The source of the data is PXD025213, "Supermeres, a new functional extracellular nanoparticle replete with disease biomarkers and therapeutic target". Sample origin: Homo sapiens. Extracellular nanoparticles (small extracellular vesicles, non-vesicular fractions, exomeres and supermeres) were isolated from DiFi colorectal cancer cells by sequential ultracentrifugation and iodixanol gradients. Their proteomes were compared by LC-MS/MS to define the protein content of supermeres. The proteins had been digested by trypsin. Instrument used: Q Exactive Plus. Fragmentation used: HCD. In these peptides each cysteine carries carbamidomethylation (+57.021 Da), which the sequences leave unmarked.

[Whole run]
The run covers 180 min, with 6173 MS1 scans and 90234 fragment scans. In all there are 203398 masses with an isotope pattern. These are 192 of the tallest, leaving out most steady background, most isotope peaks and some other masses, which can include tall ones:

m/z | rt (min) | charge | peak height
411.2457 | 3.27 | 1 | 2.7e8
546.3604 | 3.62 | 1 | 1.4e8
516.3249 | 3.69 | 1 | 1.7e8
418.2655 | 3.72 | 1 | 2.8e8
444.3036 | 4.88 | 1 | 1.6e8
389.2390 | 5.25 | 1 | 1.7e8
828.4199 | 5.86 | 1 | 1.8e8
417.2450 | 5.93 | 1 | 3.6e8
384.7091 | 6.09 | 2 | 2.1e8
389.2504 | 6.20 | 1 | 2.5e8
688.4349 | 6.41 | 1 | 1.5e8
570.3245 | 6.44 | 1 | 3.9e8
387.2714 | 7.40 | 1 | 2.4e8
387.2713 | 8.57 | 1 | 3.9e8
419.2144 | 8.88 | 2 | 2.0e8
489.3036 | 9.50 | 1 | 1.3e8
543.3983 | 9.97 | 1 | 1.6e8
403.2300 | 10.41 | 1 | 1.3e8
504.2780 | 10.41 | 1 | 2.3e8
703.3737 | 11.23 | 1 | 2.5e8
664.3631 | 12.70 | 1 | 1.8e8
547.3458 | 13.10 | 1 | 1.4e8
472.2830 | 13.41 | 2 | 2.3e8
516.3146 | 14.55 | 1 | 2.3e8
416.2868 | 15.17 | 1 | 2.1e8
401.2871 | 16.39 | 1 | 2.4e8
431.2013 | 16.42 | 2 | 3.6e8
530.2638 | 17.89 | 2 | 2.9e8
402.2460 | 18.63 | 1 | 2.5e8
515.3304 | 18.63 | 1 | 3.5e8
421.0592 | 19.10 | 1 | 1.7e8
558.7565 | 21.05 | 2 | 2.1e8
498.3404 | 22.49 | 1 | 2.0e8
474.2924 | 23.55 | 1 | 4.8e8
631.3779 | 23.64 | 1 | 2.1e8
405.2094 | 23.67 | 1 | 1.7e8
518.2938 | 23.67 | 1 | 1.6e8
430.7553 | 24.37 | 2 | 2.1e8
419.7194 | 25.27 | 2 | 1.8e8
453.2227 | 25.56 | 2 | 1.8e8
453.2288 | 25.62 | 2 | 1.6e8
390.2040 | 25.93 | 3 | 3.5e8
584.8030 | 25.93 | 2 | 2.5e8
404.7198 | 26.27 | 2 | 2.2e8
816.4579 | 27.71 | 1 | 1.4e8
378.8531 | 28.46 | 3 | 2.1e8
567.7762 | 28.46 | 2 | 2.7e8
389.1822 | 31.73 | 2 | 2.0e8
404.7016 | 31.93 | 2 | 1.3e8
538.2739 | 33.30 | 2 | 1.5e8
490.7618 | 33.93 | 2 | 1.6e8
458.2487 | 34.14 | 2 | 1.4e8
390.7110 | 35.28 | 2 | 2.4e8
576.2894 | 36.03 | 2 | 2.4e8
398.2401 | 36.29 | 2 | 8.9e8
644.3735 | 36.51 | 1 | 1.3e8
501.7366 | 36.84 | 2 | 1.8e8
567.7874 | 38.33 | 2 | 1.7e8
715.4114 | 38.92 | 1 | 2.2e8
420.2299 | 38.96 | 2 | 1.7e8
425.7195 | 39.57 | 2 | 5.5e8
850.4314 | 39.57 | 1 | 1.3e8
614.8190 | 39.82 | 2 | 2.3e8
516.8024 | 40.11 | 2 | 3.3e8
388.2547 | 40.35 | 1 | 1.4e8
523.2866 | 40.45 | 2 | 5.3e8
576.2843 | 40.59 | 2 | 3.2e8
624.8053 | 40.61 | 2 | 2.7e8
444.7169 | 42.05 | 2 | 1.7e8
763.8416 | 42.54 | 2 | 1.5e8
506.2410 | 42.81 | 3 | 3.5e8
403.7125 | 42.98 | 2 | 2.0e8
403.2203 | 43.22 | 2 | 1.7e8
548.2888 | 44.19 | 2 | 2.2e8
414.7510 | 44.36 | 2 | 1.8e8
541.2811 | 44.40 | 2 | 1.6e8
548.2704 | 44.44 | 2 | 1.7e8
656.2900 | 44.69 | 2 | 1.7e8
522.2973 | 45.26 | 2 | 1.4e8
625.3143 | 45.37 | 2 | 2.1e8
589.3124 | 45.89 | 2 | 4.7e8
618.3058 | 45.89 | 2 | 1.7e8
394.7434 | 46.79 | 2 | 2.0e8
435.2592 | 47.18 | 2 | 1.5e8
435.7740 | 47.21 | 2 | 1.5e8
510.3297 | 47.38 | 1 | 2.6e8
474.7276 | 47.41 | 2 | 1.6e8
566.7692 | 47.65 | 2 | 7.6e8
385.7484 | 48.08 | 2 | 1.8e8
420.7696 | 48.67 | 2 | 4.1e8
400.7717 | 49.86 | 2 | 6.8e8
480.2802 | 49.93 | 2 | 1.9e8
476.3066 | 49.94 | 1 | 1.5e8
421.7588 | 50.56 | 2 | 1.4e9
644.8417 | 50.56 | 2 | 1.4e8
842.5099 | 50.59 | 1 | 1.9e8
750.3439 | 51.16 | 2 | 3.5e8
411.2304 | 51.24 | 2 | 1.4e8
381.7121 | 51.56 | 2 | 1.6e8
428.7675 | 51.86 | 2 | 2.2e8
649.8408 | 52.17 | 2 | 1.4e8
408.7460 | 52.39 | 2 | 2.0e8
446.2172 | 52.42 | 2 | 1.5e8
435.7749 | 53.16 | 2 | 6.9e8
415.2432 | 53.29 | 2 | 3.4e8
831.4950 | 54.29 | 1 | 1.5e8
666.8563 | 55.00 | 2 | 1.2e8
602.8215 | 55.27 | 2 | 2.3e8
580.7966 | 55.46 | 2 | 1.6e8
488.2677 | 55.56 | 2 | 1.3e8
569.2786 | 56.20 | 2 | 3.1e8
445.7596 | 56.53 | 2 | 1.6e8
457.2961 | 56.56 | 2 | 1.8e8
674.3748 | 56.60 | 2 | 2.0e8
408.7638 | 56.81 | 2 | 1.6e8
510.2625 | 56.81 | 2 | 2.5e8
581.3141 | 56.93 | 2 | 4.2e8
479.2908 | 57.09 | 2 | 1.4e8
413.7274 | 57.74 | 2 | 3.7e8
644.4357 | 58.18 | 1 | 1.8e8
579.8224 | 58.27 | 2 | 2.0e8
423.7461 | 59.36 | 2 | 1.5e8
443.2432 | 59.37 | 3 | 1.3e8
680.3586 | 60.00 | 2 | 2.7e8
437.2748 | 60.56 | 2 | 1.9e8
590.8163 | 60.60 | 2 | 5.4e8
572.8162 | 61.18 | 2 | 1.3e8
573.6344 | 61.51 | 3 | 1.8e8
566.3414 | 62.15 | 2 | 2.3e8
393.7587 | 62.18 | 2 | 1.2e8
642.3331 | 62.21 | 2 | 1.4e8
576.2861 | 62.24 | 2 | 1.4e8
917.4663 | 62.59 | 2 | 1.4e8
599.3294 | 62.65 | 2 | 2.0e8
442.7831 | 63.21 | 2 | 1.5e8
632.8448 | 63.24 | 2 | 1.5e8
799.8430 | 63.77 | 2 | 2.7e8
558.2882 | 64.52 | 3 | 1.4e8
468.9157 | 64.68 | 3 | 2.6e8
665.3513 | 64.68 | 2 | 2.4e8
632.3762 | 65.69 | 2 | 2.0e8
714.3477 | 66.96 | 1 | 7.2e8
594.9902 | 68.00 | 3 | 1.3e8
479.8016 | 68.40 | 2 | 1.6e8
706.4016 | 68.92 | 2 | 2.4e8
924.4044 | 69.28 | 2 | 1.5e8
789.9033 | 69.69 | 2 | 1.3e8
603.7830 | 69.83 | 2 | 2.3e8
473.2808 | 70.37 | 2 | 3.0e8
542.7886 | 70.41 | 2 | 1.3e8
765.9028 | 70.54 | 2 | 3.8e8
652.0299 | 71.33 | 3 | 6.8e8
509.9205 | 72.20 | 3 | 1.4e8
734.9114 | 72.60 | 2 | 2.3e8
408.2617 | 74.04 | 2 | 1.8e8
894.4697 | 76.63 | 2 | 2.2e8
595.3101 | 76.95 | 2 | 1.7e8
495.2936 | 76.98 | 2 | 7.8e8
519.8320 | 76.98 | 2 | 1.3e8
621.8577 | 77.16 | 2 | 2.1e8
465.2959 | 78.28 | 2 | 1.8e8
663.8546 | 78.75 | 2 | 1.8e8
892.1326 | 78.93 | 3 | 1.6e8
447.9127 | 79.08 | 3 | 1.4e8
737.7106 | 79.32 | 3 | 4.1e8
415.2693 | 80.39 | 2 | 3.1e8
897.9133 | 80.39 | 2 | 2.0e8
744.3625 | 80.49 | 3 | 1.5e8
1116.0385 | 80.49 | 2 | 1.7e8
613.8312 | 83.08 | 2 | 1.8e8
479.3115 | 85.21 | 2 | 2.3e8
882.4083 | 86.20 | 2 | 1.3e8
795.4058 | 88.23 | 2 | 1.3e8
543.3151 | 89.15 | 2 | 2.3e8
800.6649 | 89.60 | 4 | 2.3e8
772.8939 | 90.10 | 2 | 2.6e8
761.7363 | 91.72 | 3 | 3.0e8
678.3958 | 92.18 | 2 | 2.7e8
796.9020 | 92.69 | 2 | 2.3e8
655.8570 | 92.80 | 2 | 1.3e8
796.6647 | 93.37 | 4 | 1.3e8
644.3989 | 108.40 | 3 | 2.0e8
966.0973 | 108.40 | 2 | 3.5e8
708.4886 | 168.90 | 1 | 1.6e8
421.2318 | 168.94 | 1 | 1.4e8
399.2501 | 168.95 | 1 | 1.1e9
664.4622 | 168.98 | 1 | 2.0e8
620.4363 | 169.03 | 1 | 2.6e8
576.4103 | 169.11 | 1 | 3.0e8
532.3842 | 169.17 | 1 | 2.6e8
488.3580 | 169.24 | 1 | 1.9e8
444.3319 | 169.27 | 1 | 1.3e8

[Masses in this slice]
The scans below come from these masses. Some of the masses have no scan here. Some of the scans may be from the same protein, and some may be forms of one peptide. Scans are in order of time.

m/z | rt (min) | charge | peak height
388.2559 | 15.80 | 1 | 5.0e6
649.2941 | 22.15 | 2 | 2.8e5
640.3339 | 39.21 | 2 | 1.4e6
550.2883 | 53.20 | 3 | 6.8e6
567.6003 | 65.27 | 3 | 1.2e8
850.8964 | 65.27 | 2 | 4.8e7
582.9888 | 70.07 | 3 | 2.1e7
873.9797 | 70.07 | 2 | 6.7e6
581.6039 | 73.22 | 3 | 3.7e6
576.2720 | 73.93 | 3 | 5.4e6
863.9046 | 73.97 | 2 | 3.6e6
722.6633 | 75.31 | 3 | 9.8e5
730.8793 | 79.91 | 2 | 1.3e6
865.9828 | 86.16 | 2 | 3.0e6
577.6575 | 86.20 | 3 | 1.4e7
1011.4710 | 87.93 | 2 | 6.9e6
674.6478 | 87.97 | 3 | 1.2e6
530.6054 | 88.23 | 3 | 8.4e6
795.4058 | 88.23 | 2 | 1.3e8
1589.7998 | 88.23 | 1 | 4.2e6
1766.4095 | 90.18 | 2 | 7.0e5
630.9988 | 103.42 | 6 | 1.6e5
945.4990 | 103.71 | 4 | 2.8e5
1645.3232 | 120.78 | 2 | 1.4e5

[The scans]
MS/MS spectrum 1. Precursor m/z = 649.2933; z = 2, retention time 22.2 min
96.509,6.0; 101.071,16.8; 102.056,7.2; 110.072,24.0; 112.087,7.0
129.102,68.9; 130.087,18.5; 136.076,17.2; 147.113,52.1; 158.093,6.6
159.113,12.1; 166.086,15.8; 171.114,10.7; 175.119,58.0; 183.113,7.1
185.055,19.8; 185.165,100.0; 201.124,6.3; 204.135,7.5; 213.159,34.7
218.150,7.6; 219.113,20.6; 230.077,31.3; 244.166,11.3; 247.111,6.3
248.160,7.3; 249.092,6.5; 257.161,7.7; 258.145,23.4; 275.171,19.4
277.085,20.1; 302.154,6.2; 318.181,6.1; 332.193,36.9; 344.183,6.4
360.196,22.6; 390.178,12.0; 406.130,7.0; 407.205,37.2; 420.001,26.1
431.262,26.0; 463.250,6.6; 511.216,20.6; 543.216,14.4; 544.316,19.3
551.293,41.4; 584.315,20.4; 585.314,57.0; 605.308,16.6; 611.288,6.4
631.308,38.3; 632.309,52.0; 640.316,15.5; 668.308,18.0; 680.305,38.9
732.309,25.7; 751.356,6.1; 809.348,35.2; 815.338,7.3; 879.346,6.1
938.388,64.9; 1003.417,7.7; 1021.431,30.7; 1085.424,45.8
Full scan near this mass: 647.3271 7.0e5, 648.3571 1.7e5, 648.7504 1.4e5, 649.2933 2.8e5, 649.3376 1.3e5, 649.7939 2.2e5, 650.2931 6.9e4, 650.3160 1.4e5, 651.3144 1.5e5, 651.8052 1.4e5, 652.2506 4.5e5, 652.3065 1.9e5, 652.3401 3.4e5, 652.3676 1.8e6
Fragment assignments: 101.071 = imm. Q | 102.056 = imm. E | 129.102 = y1-H2O | 130.087 = y1-NH3 | 147.113 = y1 | 185.165 = a2 | 213.159 = b2 | 257.161 = y2-H2O | 258.145 = y2-NH3 | 275.171 = y2 | 360.196 = b3 | 406.130 = internal M(ox)EE | 463.250 = y4 | 511.216 = y9-CH4SO 2+ | 543.216 = y9 2+ | 680.305 = y6 | 809.348 = y7 | 938.388 = y8 | 1021.431 = y9-CH4SO | 1085.424 = y9
Likeliest peptide: IVM(ox)EEGCSTQK [99%]

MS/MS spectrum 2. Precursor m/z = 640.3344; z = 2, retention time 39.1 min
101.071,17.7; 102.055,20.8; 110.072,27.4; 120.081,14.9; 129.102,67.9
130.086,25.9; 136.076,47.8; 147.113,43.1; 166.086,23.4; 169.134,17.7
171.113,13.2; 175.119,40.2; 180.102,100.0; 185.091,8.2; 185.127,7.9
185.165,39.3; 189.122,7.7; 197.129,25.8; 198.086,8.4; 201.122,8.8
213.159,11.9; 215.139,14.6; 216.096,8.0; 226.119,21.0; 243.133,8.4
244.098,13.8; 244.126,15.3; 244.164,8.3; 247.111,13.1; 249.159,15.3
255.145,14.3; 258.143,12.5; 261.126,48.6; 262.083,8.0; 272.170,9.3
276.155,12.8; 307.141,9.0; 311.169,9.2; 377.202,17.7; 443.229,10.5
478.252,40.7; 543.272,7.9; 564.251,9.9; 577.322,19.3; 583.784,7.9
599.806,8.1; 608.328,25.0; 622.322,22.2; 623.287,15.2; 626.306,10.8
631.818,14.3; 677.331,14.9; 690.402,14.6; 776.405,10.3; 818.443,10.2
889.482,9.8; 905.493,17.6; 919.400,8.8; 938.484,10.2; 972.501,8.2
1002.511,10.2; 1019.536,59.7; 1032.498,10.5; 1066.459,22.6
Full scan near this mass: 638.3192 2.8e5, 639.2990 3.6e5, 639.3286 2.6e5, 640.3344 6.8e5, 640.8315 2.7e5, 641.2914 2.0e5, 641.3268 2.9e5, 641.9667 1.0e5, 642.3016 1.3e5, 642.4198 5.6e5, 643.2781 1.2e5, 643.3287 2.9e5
Fragment assignments: 101.071 = imm. Q | 102.055 = imm. E | 129.102 = y1-H2O | 130.086 = y1-NH3 | 147.113 = y1 | 197.129 = b2-CH4SO | 258.143 = y2-H2O | 261.126 = b2 | 276.155 = y2 | 311.169 = b3-CH4SO | 377.202 = y3 | 478.252 = y4 | 577.322 = y5 | 583.784 = y10 2+ | 608.328 = parent-CH4SO 2+ | 631.818 = parent-NH3 2+ | 690.402 = y6 | 905.493 = y8 | 1002.511 = y9-NH3 | 1019.536 = y9
Likeliest peptide: LM(ox)NSQLVTTEK [99%]

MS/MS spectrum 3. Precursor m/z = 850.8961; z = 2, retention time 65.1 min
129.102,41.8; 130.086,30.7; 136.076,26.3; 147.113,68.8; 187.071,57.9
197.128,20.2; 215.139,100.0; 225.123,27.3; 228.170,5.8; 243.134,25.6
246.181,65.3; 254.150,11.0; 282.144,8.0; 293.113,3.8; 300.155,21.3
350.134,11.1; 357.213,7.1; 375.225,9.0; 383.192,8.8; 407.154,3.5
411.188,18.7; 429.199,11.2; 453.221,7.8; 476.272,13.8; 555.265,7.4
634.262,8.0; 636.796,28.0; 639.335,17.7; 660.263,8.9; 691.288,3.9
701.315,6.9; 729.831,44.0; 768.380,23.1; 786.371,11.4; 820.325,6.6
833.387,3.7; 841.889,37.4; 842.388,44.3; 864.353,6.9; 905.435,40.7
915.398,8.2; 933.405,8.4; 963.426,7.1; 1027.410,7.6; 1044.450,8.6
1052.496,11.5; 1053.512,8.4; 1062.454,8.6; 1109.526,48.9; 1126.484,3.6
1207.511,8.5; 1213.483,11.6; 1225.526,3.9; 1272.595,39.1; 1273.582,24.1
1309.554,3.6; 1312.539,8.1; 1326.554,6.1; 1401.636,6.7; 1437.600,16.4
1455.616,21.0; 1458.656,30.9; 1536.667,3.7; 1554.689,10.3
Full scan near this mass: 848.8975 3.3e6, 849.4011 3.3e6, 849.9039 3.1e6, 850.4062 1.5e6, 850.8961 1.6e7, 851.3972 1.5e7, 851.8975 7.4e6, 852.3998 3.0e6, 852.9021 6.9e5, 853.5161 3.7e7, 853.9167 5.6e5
Fragment assignments: 129.102 = y1-H2O | 130.086 = y1-NH3 | 136.076 = imm. Y | 147.113 = y1 | 187.071 = internal GE | 215.139 = a2 | 225.123 = b2-H2O | 228.170 = y2-H2O | 243.134 = b2 | 246.181 = y2 | 282.144 = b3-H2O | 293.113 = internal EY | 300.155 = b3 | 350.134 = internal GEY | 357.213 = y3-H2O | 375.225 = y3 | 407.154 = internal GEYG | 411.188 = b4-H2O | 429.199 = b4 | 453.221 = y7 2+ | 476.272 = y4 | 555.265 = y9 2+ | 636.796 = y10 2+ | 639.335 = y5 | 701.315 = y11 2+ | 729.831 = y12 2+ | 768.380 = y6 | 786.371 = y13 2+ | 841.889 = parent-H2O 2+ | 842.388 = parent-NH3 2+ | 905.435 = y7 | 915.398 = b8-H2O | 933.405 = b8 | 1044.450 = b9-H2O | 1052.496 = y8 | 1062.454 = b9 | 1109.526 = y9 | 1207.511 = b10-H2O | 1225.526 = b10 | 1272.595 = y10 | 1326.554 = b11 | 1401.636 = y11 | 1437.600 = b12-H2O | 1455.616 = b12 | 1458.656 = y12 | 1536.667 = b13-H2O | 1554.689 = b13
Likeliest peptide: ELGEYGFHEYTEVK [99%]

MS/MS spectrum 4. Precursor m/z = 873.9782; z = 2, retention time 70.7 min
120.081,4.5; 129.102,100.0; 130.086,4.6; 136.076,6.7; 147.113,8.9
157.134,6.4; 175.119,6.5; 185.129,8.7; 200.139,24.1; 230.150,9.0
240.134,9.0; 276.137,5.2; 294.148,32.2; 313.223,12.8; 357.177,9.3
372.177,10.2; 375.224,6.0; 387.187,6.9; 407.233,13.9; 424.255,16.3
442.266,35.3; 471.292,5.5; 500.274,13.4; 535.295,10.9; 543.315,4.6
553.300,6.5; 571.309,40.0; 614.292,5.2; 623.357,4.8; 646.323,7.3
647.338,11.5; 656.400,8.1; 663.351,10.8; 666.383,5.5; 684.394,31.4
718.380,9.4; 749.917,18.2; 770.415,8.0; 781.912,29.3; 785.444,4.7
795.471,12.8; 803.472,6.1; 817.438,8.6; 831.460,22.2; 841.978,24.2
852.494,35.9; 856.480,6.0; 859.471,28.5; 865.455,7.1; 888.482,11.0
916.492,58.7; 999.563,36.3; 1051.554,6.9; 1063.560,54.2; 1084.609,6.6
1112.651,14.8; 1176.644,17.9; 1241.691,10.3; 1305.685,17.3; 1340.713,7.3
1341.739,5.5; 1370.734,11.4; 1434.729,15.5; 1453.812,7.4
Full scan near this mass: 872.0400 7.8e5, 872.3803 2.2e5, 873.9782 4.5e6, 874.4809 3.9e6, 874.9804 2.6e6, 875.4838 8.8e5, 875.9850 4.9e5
Fragment assignments: 120.081 = imm. F | 129.102 = y1-H2O | 130.086 = y1-NH3 | 147.113 = y1 | 157.134 = a2 | 185.129 = b2 | 200.139 = internal AK | 230.150 = y2-CH4SO | 276.137 = y2-H2O | 294.148 = y2 | 313.223 = b3 | 372.177 = internal EEI | 387.187 = internal KEE | 407.233 = y3 | 424.255 = b4-H2O | 442.266 = b4 | 471.292 = y4-CH4SO | 500.274 = internal KEEI | 535.295 = y4 | 543.315 = a5 | 553.300 = b5-H2O | 571.309 = b5 | 646.323 = y5-NH3 | 656.400 = a6 | 663.351 = y5 | 666.383 = b6-H2O | 684.394 = b6 | 749.917 = y13-CH4SO 2+ | 781.912 = y13 2+ | 795.471 = y7-CH4SO | 803.472 = a7 | 817.438 = y14 2+ | 831.460 = b7 | 841.978 = parent-CH4SO 2+ | 852.494 = y8-CH4SO | 859.471 = y7 | 865.455 = parent-NH3 2+ | 888.482 = b8 | 916.492 = y8 | 999.563 = y9-CH4SO | 1063.560 = y9 | 1084.609 = b10 | 1112.651 = y10-CH4SO | 1176.644 = y10 | 1241.691 = y11-CH4SO | 1305.685 = y11 | 1340.713 = b12 | 1370.734 = y12-CH4SO | 1434.729 = y12 | 1453.812 = b13
Likeliest peptide: IAKEEIFGPVQQIM(ox)K [99%]

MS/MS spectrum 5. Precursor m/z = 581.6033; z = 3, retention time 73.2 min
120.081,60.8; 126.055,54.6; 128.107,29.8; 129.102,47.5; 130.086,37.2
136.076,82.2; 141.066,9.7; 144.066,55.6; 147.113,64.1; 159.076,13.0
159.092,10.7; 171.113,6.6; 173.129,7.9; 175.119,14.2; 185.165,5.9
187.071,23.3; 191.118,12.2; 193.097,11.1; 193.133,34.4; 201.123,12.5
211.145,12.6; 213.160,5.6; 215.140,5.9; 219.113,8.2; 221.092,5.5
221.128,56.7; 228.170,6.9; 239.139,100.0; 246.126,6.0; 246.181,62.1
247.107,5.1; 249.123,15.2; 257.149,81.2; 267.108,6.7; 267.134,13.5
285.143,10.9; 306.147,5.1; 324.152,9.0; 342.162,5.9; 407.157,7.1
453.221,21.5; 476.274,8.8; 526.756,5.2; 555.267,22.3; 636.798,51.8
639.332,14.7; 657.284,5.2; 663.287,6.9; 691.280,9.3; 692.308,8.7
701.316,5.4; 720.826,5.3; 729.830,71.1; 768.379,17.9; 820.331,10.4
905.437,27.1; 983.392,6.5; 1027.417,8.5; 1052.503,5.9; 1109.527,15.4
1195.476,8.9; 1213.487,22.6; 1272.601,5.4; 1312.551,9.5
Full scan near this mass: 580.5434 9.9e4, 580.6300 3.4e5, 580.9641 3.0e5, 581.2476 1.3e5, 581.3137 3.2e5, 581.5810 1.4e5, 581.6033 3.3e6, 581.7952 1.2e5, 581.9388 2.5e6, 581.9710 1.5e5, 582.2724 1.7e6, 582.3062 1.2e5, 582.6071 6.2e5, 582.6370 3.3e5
Relative to scan 3, this peptide measures about 42.01 Da heavier. Recurring here: that scan's y7 2+, y8, y9, y9 2+, y10, y10 2+, y11 2+ and y12 2+. Shifted by that mass: scan 3's b2 to 285.143, b3 to 342.162.
Fragment assignments: 120.081 = imm. F | 129.102 = y1-H2O | 130.086 = y1-NH3 | 136.076 = imm. Y | 144.066 = a1 | 147.113 = y1 | 159.076 = internal GE-CO | 171.113 = internal LG | 187.071 = internal GE | 193.097 = internal YG-CO | 221.092 = internal YG | 228.170 = y2-H2O | 246.181 = y2 | 257.149 = a2 | 267.108 = internal HE | 267.134 = b2-H2O | 285.143 = b2 | 324.152 = b3-H2O | 342.162 = b3 | 407.157 = internal GEYG | 453.221 = y7 2+ | 476.274 = y4 | 526.756 = y8 2+ | 555.267 = y9 2+ | 636.798 = y10 2+ | 639.332 = y5 | 692.308 = y11-H2O 2+ | 701.316 = y11 2+ | 720.826 = y12-H2O 2+ | 729.830 = y12 2+ | 768.379 = y6 | 905.437 = y7 | 1052.503 = y8 | 1109.527 = y9 | 1272.601 = y10
Likeliest peptide: (ac)-ELGEYGFHEYTEVK [60%]

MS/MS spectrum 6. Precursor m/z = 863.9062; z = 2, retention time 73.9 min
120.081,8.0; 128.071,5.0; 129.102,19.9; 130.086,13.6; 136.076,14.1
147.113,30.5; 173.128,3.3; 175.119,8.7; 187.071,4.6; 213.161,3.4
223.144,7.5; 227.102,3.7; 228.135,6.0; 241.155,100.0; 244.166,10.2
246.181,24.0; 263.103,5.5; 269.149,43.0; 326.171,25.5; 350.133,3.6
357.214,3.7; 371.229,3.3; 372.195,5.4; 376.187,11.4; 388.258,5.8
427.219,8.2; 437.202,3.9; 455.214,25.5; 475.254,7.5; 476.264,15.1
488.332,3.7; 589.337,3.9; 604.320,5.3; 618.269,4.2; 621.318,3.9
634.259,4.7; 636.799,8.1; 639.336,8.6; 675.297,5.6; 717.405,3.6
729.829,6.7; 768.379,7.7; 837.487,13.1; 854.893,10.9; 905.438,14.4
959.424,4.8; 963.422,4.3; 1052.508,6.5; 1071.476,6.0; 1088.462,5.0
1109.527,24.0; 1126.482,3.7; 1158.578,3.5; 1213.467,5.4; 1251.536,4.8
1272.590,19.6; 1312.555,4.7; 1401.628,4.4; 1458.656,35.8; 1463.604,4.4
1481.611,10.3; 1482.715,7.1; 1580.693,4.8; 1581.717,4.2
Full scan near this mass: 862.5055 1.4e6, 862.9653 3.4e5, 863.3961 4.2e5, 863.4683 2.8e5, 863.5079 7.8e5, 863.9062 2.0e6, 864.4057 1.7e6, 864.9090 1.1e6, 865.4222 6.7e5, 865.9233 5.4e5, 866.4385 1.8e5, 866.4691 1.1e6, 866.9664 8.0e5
Relative to scan 3, the neutral mass is about 26.02 Da heavier. Recurring here: scan 3's y7, y8, y9, y10, y10 2+, y11, y12 and y12 2+. Shifted by that mass: that scan's b2 to 269.149, b3 to 326.171, b4 to 455.214, b8 to 959.424, b9 to 1088.462.
Fragment assignments: 120.081 = imm. F | 128.071 = a1 | 129.102 = y1-H2O | 130.086 = y1-NH3 | 136.076 = imm. Y | 147.113 = y1 | 187.071 = internal GE | 241.155 = a2 | 246.181 = y2 | 269.149 = b2 | 326.171 = b3 | 350.133 = internal GEY | 357.214 = y3-H2O | 427.219 = a4 | 437.202 = b4-H2O | 455.214 = b4 | 621.318 = y5-H2O | 636.799 = y10 2+ | 639.336 = y5 | 675.297 = b6 | 729.829 = y12 2+ | 768.379 = y6 | 854.893 = parent-H2O 2+ | 905.438 = y7 | 959.424 = b8 | 1052.508 = y8 | 1088.462 = b9 | 1109.527 = y9 | 1251.536 = b10 | 1272.590 = y10 | 1401.628 = y11 | 1458.656 = y12 | 1463.604 = b12-H2O | 1481.611 = b12 | 1580.693 = b13
Likeliest peptide: (+26)-ELGEYGFHEYTEVK [90%]

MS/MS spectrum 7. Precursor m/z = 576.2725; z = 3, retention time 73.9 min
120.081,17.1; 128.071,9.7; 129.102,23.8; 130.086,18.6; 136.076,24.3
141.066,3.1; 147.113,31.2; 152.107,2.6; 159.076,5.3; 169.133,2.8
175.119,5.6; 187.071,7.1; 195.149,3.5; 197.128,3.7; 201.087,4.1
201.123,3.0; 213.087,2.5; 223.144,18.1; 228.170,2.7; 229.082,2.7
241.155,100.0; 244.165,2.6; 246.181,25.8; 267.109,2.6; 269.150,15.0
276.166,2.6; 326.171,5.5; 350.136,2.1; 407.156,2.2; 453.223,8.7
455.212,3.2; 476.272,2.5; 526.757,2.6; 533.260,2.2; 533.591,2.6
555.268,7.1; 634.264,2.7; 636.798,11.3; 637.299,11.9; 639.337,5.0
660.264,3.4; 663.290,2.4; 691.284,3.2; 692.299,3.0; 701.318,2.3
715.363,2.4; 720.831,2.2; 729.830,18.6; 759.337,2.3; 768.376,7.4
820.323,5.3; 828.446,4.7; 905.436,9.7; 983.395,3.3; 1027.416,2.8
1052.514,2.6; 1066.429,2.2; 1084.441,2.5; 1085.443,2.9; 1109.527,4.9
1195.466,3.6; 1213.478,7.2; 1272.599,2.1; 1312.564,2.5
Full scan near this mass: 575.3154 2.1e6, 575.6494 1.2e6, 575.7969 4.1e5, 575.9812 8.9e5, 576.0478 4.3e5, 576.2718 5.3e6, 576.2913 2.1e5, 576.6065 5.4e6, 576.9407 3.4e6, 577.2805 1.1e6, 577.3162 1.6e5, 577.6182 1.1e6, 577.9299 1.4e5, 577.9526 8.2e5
Same neutral mass as scan 6, in a different charge state and at about the same time. Shared peaks include that scan's y5, y6, y7, y8, y9, y10, y10 2+ and y12 2+.
Fragment assignments: 120.081 = imm. F | 128.071 = a1 | 129.102 = y1-H2O | 130.086 = y1-NH3 | 136.076 = imm. Y | 147.113 = y1 | 159.076 = internal GE-CO | 187.071 = internal GE | 228.170 = y2-H2O | 241.155 = a2 | 246.181 = y2 | 267.109 = internal HE | 269.150 = b2 | 326.171 = b3 | 350.136 = internal GEY | 407.156 = internal GEYG | 453.223 = y7 2+ | 455.212 = b4 | 476.272 = y4 | 526.757 = y8 2+ | 555.268 = y9 2+ | 636.798 = y10 2+ | 637.299 = y10 2+ isotope | 639.337 = y5 | 701.318 = y11 2+ | 720.831 = y12-H2O 2+ | 729.830 = y12 2+ | 768.376 = y6 | 905.436 = y7 | 1052.514 = y8 | 1109.527 = y9 | 1272.599 = y10
Likeliest peptide: (+26)-ELGEYGFHEYTEVK [85%]

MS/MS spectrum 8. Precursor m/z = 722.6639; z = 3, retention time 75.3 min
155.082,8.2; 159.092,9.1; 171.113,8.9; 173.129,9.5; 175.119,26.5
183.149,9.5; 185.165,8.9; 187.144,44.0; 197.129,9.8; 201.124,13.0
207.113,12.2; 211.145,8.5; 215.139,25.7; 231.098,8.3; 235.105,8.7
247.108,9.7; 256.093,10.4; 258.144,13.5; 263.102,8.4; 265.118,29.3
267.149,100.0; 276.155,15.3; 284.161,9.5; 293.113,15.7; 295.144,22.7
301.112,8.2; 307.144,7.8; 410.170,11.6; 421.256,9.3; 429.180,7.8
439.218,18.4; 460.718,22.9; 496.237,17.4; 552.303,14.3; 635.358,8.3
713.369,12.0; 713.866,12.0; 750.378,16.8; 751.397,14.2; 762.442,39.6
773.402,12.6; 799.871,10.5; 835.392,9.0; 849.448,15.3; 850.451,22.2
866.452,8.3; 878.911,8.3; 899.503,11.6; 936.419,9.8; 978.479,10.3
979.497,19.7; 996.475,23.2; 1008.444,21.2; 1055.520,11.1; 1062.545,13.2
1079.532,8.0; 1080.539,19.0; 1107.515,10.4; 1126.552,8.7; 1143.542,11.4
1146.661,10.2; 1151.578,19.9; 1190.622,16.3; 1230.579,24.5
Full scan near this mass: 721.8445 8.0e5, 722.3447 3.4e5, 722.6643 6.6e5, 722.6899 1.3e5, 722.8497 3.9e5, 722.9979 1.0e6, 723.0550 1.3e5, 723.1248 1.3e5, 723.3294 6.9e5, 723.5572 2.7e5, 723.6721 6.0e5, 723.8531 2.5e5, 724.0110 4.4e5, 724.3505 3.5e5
Fragment assignments: 258.144 = y2-H2O | 267.149 = a2 | 276.155 = y2 | 295.144 = b2 | 410.170 = b3 | 439.218 = y3 | 552.303 = y4 | 762.442 = y6 | 799.871 = y13 2+ | 835.392 = y14 2+ | 878.911 = y15 2+ | 899.503 = y7 | 936.419 = y16 2+ | 1190.622 = y10
Likeliest peptide: FFDSACTM(ox)GAYHPLLYEK [99%]
Probably co-isolated: EYATEVDVDFVR/2 at m/z 721.85, with 175.119 = y1 | 293.113 = b2 | 421.256 = y3 | 750.378 = y6 | 849.448 = y7 | 1079.532 = y9

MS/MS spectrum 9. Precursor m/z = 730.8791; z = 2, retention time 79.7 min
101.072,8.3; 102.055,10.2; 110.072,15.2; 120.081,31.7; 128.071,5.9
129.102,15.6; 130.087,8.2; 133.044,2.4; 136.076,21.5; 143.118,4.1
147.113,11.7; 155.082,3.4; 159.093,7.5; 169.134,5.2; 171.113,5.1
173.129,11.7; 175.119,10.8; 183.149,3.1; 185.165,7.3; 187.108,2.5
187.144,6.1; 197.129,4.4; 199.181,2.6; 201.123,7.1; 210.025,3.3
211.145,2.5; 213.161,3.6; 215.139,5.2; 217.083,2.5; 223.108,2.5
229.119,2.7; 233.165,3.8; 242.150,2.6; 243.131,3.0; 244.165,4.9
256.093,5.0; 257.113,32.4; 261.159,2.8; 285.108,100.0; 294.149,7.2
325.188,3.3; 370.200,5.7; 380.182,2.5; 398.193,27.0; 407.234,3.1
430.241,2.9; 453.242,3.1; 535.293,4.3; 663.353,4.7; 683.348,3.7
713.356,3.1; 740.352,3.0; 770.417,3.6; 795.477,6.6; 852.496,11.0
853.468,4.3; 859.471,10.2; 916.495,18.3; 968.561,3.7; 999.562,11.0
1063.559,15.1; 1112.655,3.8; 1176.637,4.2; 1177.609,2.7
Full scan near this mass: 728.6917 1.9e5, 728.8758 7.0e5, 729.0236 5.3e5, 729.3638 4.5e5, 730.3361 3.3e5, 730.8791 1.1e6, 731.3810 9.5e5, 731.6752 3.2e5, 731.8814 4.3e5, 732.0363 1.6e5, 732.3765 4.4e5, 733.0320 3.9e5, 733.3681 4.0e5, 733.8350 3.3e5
Compared with scan 4, the neutral mass is about 286.20 Da lighter. Recurring here: scan 4's y2, y3, y4, y5, y7, y8, y9 and y10. Shifted by that mass: that scan's b5 to 285.108 (b2 here), b6 to 398.193 (b3 here).
Fragment assignments: 101.072 = imm. Q | 102.055 = imm. E | 120.081 = imm. F | 128.071 = a1 | 129.102 = y1-H2O | 130.087 = y1-NH3 | 147.113 = y1 | 155.082 = internal GP | 169.134 = internal PV-CO | 197.129 = internal PV | 233.165 = internal IF-CO | 242.150 = internal QI | 257.113 = a2 | 261.159 = internal IF | 285.108 = b2 | 294.149 = y2 | 325.188 = internal PVQ | 370.200 = a3 | 380.182 = b3-H2O | 398.193 = b3 | 407.234 = y3 | 430.241 = y7 2+ | 535.293 = y4 | 663.353 = y5 | 795.477 = y7-CH4SO | 852.496 = y8-CH4SO | 859.471 = y7 | 916.495 = y8 | 999.562 = y9-CH4SO | 1063.559 = y9 | 1112.655 = y10-CH4SO | 1176.637 = y10
Likeliest peptide: (+26)-EEIFGPVQQIM(ox)K [90%]

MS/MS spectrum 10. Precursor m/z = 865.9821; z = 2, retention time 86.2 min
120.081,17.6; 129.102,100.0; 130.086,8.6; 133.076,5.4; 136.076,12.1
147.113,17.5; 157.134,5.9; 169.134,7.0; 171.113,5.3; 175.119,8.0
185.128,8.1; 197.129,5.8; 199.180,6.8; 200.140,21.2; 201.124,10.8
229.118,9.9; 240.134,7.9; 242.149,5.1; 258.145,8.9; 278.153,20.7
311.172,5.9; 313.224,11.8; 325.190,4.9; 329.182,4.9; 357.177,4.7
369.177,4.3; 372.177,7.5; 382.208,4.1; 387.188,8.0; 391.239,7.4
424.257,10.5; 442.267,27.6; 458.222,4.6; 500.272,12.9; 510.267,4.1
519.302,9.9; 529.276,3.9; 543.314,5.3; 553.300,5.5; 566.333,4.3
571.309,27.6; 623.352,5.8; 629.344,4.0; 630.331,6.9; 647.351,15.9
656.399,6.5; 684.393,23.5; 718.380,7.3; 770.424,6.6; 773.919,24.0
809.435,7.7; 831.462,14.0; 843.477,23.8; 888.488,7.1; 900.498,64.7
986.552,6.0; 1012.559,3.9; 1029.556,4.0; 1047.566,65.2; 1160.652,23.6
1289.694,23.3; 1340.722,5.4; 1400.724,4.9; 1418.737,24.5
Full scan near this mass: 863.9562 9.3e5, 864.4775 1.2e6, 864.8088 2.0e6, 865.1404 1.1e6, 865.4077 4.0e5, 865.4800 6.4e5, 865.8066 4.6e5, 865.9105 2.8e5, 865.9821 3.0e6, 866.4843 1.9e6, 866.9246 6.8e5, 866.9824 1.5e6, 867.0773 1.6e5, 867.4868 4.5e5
Against scan 4, the neutral mass is about 15.99 Da lighter. Recurring here: scan 4's b3, b4, b5, b6, b7, b8, b12 and y1. Shifted by that mass: that scan's y2 to 278.153, y3 to 391.239, y5 to 647.351, y7 to 843.477, y8 to 900.498.
Fragment assignments: 120.081 = imm. F | 129.102 = y1-H2O | 130.086 = y1-NH3 | 147.113 = y1 | 157.134 = a2 | 169.134 = internal PV-CO | 185.128 = b2 | 197.129 = internal PV | 200.140 = internal AK | 240.134 = internal KE-H2O | 242.149 = internal QI | 258.145 = internal KE | 278.153 = y2 | 311.172 = internal AKE-H2O | 313.224 = b3 | 325.190 = internal PVQ | 329.182 = internal AKE | 369.177 = internal KEE-H2O | 372.177 = internal EEI | 382.208 = internal GPVQ | 387.188 = internal KEE | 391.239 = y3 | 424.257 = b4-H2O | 442.267 = b4 | 458.222 = internal AKEE | 500.272 = internal KEEI | 543.314 = a5 | 553.300 = b5-H2O | 566.333 = internal PVQQI | 571.309 = b5 | 630.331 = y5-NH3 | 647.351 = y5 | 656.399 = a6 | 684.393 = b6 | 773.919 = y13 2+ | 809.435 = y14 2+ | 831.462 = b7 | 843.477 = y7 | 888.488 = b8 | 900.498 = y8 | 1047.566 = y9 | 1160.652 = y10 | 1289.694 = y11 | 1340.722 = b12 | 1400.724 = y12-H2O | 1418.737 = y12
Likeliest peptide: IAKEEIFGPVQQIMK [99%]

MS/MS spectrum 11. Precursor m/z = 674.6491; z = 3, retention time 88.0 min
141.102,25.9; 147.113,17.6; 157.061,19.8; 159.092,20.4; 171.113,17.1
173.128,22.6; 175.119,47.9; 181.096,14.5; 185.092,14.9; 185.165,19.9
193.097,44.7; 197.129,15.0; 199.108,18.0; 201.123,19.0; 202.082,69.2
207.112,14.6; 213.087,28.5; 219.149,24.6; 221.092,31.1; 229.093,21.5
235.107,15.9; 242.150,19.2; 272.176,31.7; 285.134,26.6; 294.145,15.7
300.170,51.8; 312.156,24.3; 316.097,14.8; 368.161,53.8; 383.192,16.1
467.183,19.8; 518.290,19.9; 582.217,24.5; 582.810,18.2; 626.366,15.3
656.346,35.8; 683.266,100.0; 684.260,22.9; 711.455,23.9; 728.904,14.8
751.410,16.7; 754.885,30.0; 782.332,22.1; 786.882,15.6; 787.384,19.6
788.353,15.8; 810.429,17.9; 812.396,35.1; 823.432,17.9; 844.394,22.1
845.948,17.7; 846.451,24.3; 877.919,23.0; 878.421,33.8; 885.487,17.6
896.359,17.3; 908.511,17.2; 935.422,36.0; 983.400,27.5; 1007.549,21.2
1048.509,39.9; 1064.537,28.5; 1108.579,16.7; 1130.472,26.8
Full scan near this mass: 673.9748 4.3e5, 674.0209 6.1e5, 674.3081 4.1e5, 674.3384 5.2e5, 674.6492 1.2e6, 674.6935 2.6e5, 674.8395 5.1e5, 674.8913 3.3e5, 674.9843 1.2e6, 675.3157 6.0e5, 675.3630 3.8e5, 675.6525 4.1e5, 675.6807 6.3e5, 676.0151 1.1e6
Fragment assignments: 175.119 = y1 | 193.097 = a2 | 221.092 = b2 | 368.161 = b3 | 467.183 = y3 | 582.217 = y4 | 683.266 = y5 | 782.332 = y6 | 983.400 = y8 | 1130.472 = y9
Likeliest peptide: GYFVQPTVFSNVTDEM(diox)R [85%]

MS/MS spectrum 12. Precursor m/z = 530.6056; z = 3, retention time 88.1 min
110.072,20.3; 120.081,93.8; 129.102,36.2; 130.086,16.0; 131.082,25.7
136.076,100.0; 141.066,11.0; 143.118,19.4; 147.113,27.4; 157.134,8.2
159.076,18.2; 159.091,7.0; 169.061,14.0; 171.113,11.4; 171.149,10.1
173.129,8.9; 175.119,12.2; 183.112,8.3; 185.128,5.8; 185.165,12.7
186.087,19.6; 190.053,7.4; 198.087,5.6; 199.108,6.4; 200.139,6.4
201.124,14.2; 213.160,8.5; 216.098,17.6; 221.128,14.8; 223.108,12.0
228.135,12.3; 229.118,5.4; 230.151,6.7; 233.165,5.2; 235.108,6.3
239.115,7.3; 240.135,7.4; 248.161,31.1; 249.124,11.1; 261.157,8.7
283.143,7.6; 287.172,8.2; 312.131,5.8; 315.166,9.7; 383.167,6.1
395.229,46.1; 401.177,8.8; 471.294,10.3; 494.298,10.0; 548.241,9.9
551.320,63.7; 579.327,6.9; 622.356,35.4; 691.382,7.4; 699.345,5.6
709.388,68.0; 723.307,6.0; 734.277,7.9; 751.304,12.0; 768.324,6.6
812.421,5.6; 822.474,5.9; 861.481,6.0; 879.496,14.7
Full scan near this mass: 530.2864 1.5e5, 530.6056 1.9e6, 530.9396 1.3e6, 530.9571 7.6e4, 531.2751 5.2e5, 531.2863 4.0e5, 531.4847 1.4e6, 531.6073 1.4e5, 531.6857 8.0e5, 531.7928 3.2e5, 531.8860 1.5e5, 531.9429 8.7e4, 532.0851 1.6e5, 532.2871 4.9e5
Fragment assignments: 120.081 = imm. F | 129.102 = y1-H2O | 130.086 = y1-NH3 | 131.082 = internal SA-CO | 136.076 = imm. Y | 141.066 = internal SA-H2O | 143.118 = internal GL-CO | 147.113 = y1 | 159.076 = internal SA | 169.061 = b2-NH3 | 171.113 = internal GL | 173.129 = internal LS-CO | 183.112 = internal LS-H2O | 186.087 = b2 | 198.087 = internal NT-H2O | 201.124 = internal LS | 216.098 = internal NT | 221.128 = internal TF-CO | 228.135 = internal AGV | 230.151 = y2-H2O | 248.161 = y2 | 249.124 = internal TF | 315.166 = internal SAGV | 383.167 = b4-H2O | 395.229 = y3 | 401.177 = b4 | 494.298 = y4 | 548.241 = b5 | 551.320 = y5 | 622.356 = y6 | 691.382 = y7-H2O | 709.388 = y7 | 751.304 = b7-NH3 | 768.324 = b7 | 822.474 = y8 | 861.481 = y9-H2O | 879.496 = y9
Likeliest peptide: ANNTFYGLSAGVFTK [99%]

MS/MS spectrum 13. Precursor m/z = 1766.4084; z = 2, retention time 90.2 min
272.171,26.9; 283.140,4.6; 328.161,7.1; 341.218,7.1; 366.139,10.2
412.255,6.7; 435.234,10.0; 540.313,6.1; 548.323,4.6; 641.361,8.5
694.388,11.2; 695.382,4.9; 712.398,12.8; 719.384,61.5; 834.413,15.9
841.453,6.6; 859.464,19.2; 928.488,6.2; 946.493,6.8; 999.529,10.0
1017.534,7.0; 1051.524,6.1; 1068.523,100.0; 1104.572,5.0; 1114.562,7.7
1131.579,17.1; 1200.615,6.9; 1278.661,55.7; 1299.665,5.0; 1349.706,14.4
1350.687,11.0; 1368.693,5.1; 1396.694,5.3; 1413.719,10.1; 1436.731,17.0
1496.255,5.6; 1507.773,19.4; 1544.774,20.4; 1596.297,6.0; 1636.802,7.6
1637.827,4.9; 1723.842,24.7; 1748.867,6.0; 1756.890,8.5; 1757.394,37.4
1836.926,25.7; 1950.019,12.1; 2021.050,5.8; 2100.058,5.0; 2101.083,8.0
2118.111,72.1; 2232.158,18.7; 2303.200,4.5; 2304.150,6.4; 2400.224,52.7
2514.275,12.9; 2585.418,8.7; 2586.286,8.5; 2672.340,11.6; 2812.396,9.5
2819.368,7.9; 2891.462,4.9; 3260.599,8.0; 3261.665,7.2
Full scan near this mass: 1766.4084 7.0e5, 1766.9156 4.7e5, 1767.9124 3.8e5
Fragment assignments: 272.171 = y2 | 283.140 = internal ANP | 328.161 = internal QAQ | 341.218 = b3 | 412.255 = b4 | 435.234 = y3 | 540.313 = b5 | 548.323 = y4 | 641.361 = b6 | 694.388 = b7-H2O | 695.382 = b7-NH3 | 712.398 = b7 | 719.384 = y6 | 834.413 = y7 | 841.453 = b8-H2O | 859.464 = b8 | 928.488 = b9-H2O | 946.493 = b9 | 999.529 = b10-H2O | 1017.534 = b10 | 1068.523 = y9 | 1114.562 = b11-NH3 | 1131.579 = b11 | 1200.615 = y23 2+ | 1278.661 = y11 | 1299.665 = b13 | 1349.706 = y12 | 1396.694 = b14-NH3 | 1413.719 = b14 | 1436.731 = y13 | 1496.255 = y29 2+ | 1507.773 = y14 | 1636.802 = y15 | 1723.842 = y16 | 1756.890 = parent-H2O 2+ | 1757.394 = parent-NH3 2+ | 1836.926 = y17 | 1950.019 = y18 | 2021.050 = y19 | 2100.058 = y20-H2O | 2101.083 = y20-NH3 | 2118.111 = y20 | 2232.158 = y21 | 2303.200 = y22 | 2400.224 = y23 | 2514.275 = y24 | 2672.340 = y26 | 2812.396 = b28
Likeliest peptide: VIQAQTAFSANPANPAILSEASAPIPHDGNLYPR selected as M+1 [99%]

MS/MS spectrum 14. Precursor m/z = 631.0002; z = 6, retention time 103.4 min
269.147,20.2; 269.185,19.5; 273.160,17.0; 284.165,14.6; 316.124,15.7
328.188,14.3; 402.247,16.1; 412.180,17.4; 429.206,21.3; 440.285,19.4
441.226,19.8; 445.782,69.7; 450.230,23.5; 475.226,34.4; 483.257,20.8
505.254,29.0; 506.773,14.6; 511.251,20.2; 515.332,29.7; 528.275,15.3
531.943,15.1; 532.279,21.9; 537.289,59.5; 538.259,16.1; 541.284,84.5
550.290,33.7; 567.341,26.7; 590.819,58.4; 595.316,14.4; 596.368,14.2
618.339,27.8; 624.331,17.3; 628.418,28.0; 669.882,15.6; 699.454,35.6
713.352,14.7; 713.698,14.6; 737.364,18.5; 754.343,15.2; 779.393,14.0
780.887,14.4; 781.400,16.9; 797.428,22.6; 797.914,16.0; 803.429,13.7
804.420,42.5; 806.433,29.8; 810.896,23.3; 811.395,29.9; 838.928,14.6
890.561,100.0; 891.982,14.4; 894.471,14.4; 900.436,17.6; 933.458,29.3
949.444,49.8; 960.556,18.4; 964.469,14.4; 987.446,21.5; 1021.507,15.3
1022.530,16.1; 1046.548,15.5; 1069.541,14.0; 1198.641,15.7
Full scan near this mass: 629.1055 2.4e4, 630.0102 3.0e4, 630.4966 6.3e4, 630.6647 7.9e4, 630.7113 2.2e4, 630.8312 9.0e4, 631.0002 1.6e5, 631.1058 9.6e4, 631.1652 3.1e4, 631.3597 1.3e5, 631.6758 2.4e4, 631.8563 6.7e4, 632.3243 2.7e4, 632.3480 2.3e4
Fragment assignments: 269.147 = y4 2+ | 441.226 = b7-H2O 2+ | 450.230 = b7 2+ | 475.226 = y8 2+ | 506.773 = b8 2+ | 537.289 = y4 | 538.259 = b4 | 541.284 = b9-H2O 2+ | 550.290 = b9 2+ | 590.819 = b10-H2O 2+ | 713.352 = y20 3+ | 737.364 = y6 | 779.393 = y22 3+ | 949.444 = y8 | 964.469 = y18 2+ | 1069.541 = y20 2+ | 1198.641 = b10
Likeliest peptide: M(ox)RPHIFTLSVPFPTPLEAEIAHGSLAPDAEPHQR selected as M+3 [90%]

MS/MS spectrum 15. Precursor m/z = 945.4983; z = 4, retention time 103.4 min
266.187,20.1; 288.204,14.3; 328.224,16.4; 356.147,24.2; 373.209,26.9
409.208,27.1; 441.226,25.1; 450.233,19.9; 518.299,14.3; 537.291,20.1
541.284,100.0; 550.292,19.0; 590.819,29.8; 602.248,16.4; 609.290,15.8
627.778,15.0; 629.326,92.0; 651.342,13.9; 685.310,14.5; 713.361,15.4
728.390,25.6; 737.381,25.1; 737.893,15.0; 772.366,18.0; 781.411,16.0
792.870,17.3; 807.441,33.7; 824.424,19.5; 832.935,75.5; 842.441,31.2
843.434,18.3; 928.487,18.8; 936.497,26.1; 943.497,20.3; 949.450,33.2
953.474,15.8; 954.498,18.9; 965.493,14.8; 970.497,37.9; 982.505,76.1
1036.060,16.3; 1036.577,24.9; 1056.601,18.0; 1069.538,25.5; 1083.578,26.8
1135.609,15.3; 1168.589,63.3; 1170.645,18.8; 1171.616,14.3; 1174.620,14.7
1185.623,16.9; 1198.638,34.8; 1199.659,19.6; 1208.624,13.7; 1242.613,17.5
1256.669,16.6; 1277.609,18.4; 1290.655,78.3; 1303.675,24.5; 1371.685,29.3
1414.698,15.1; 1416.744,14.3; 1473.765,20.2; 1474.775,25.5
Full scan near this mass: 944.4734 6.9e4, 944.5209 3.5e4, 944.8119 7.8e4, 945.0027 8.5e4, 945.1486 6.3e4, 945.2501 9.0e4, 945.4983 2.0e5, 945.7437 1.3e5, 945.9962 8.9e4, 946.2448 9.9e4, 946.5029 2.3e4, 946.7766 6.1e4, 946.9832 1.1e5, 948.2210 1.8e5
Fragment assignments: 441.226 = b7-H2O 2+ | 450.233 = b7 2+ | 537.291 = y4 | 541.284 = b9-H2O 2+ | 550.292 = b9 2+ | 590.819 = b10-H2O 2+ | 651.342 = b5 | 713.361 = y20 3+ | 949.450 = y8 | 1069.538 = y20 2+ | 1168.589 = y22 2+ | 1170.645 = a10 | 1198.638 = b10 | 1290.655 = y24 2+ | 1414.698 = y13
Likeliest peptide: M(ox)RPHIFTLSVPFPTPLEAEIAHGSLAPDAEPHQR selected as M+1 [90%]

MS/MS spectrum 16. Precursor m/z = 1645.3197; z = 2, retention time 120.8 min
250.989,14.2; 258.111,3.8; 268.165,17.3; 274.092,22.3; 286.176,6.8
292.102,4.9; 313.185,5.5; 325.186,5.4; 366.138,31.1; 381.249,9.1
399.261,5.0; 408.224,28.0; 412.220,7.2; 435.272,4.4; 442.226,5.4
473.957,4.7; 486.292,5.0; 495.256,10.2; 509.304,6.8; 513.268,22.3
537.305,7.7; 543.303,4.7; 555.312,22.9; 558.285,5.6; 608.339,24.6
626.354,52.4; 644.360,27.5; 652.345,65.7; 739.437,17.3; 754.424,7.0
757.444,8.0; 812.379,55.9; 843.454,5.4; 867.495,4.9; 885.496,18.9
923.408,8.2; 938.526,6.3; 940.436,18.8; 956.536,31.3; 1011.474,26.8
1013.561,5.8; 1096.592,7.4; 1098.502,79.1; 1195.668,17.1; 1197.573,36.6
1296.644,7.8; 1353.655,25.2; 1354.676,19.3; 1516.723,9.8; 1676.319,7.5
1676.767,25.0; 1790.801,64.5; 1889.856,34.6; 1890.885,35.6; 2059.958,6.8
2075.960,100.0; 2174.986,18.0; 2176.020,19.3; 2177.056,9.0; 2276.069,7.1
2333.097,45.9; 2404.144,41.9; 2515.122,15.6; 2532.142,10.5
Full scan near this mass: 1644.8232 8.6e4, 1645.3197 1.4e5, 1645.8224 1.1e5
Fragment assignments: 268.165 = b3-H2O | 286.176 = b3 | 313.185 = internal ALQ | 381.249 = b4-H2O | 399.261 = b4 | 408.224 = y4 | 486.292 = b5 | 555.312 = b6-H2O | 626.354 = b7-H2O | 644.360 = b7 | 652.345 = y6 | 739.437 = b8-H2O | 757.444 = b8 | 812.379 = y7 | 867.495 = b9-H2O | 885.496 = b9 | 923.408 = y8-NH3 | 938.526 = b10-H2O | 940.436 = y8 | 956.536 = b10 | 1011.474 = y9 | 1013.561 = b11 | 1096.592 = b12-H2O | 1098.502 = y10 | 1195.668 = b13-H2O | 1197.573 = y11 | 1296.644 = y12 | 1353.655 = y13 | 1516.723 = y14 | 1676.767 = y15 | 1790.801 = y16 | 1889.856 = y17 | 2075.960 = y18 | 2174.986 = y19 | 2276.069 = y20 | 2333.097 = y21 | 2404.144 = y22 | 2515.122 = y23-NH3 | 2532.142 = y23
Likeliest peptide: AITISSALQAGTVWVNCYGVVSAQCPFGGFK selected as M+1 [99%]

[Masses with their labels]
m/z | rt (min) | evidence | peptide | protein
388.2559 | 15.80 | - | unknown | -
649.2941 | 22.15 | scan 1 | IVM(ox)EEGCSTQK | POLR1B
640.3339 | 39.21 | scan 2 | LM(ox)NSQLVTTEK | ST6GAL1
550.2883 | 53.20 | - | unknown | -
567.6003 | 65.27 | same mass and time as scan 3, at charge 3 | ELGEYGFHEYTEVK | ALDH1A1
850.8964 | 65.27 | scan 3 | ELGEYGFHEYTEVK | ALDH1A1
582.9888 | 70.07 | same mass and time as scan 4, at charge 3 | IAKEEIFGPVQQIM(ox)K | ALDH1A1
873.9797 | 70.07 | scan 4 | IAKEEIFGPVQQIM(ox)K | ALDH1A1
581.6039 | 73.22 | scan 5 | (ac)-ELGEYGFHEYTEVK (uncertain) | ALDH1A1, if the peptide is right
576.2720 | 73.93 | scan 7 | (+26)-ELGEYGFHEYTEVK | ALDH1A1
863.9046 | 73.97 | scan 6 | (+26)-ELGEYGFHEYTEVK | ALDH1A1
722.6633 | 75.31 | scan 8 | FFDSACTM(ox)GAYHPLLYEK | ST6GAL1
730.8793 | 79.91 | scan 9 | (+26)-EEIFGPVQQIM(ox)K | ALDH1A1
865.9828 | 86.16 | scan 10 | IAKEEIFGPVQQIMK | ALDH1A1
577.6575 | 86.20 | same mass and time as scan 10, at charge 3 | IAKEEIFGPVQQIMK | ALDH1A1
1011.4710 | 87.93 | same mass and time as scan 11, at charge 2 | GYFVQPTVFSNVTDEM(diox)R | ALDH1A1
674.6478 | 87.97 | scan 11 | GYFVQPTVFSNVTDEM(diox)R | ALDH1A1
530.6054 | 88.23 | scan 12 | ANNTFYGLSAGVFTK | ALDH1A1
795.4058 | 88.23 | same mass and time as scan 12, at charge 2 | ANNTFYGLSAGVFTK | ALDH1A1
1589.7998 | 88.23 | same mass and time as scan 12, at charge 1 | ANNTFYGLSAGVFTK | ALDH1A1
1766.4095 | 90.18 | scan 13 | VIQAQTAFSANPANPAILSEASAPIPHDGNLYPR selected as M+1 | SDCBP
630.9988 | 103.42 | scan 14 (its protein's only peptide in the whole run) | M(ox)RPHIFTLSVPFPTPLEAEIAHGSLAPDAEPHQR selected as M+3 | LAGE3 (rests on one peptide)
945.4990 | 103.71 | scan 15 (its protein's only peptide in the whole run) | M(ox)RPHIFTLSVPFPTPLEAEIAHGSLAPDAEPHQR selected as M+1 | LAGE3 (rests on one peptide)
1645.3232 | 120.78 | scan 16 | AITISSALQAGTVWVNCYGVVSAQCPFGGFK selected as M+1 | ALDH1A1

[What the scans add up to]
- Scans 2 and 8: 2 peptides of Beta-galactoside alpha-2,6-sialyltransferase 1 (ST6GAL1, P15907). These scans cover residues 231-241 and 359-376 of its 406 residues.
- Scans 3, 4, 6, 7, 9, 10, 11, 12 and 16: 6 peptides of Aldehyde dehydrogenase 1A1 (ALDH1A1, P00352). These scans cover residues 379-410, 421-435, 440-470 and 477-490 of its 501 residues. Scan 5 may belong here too.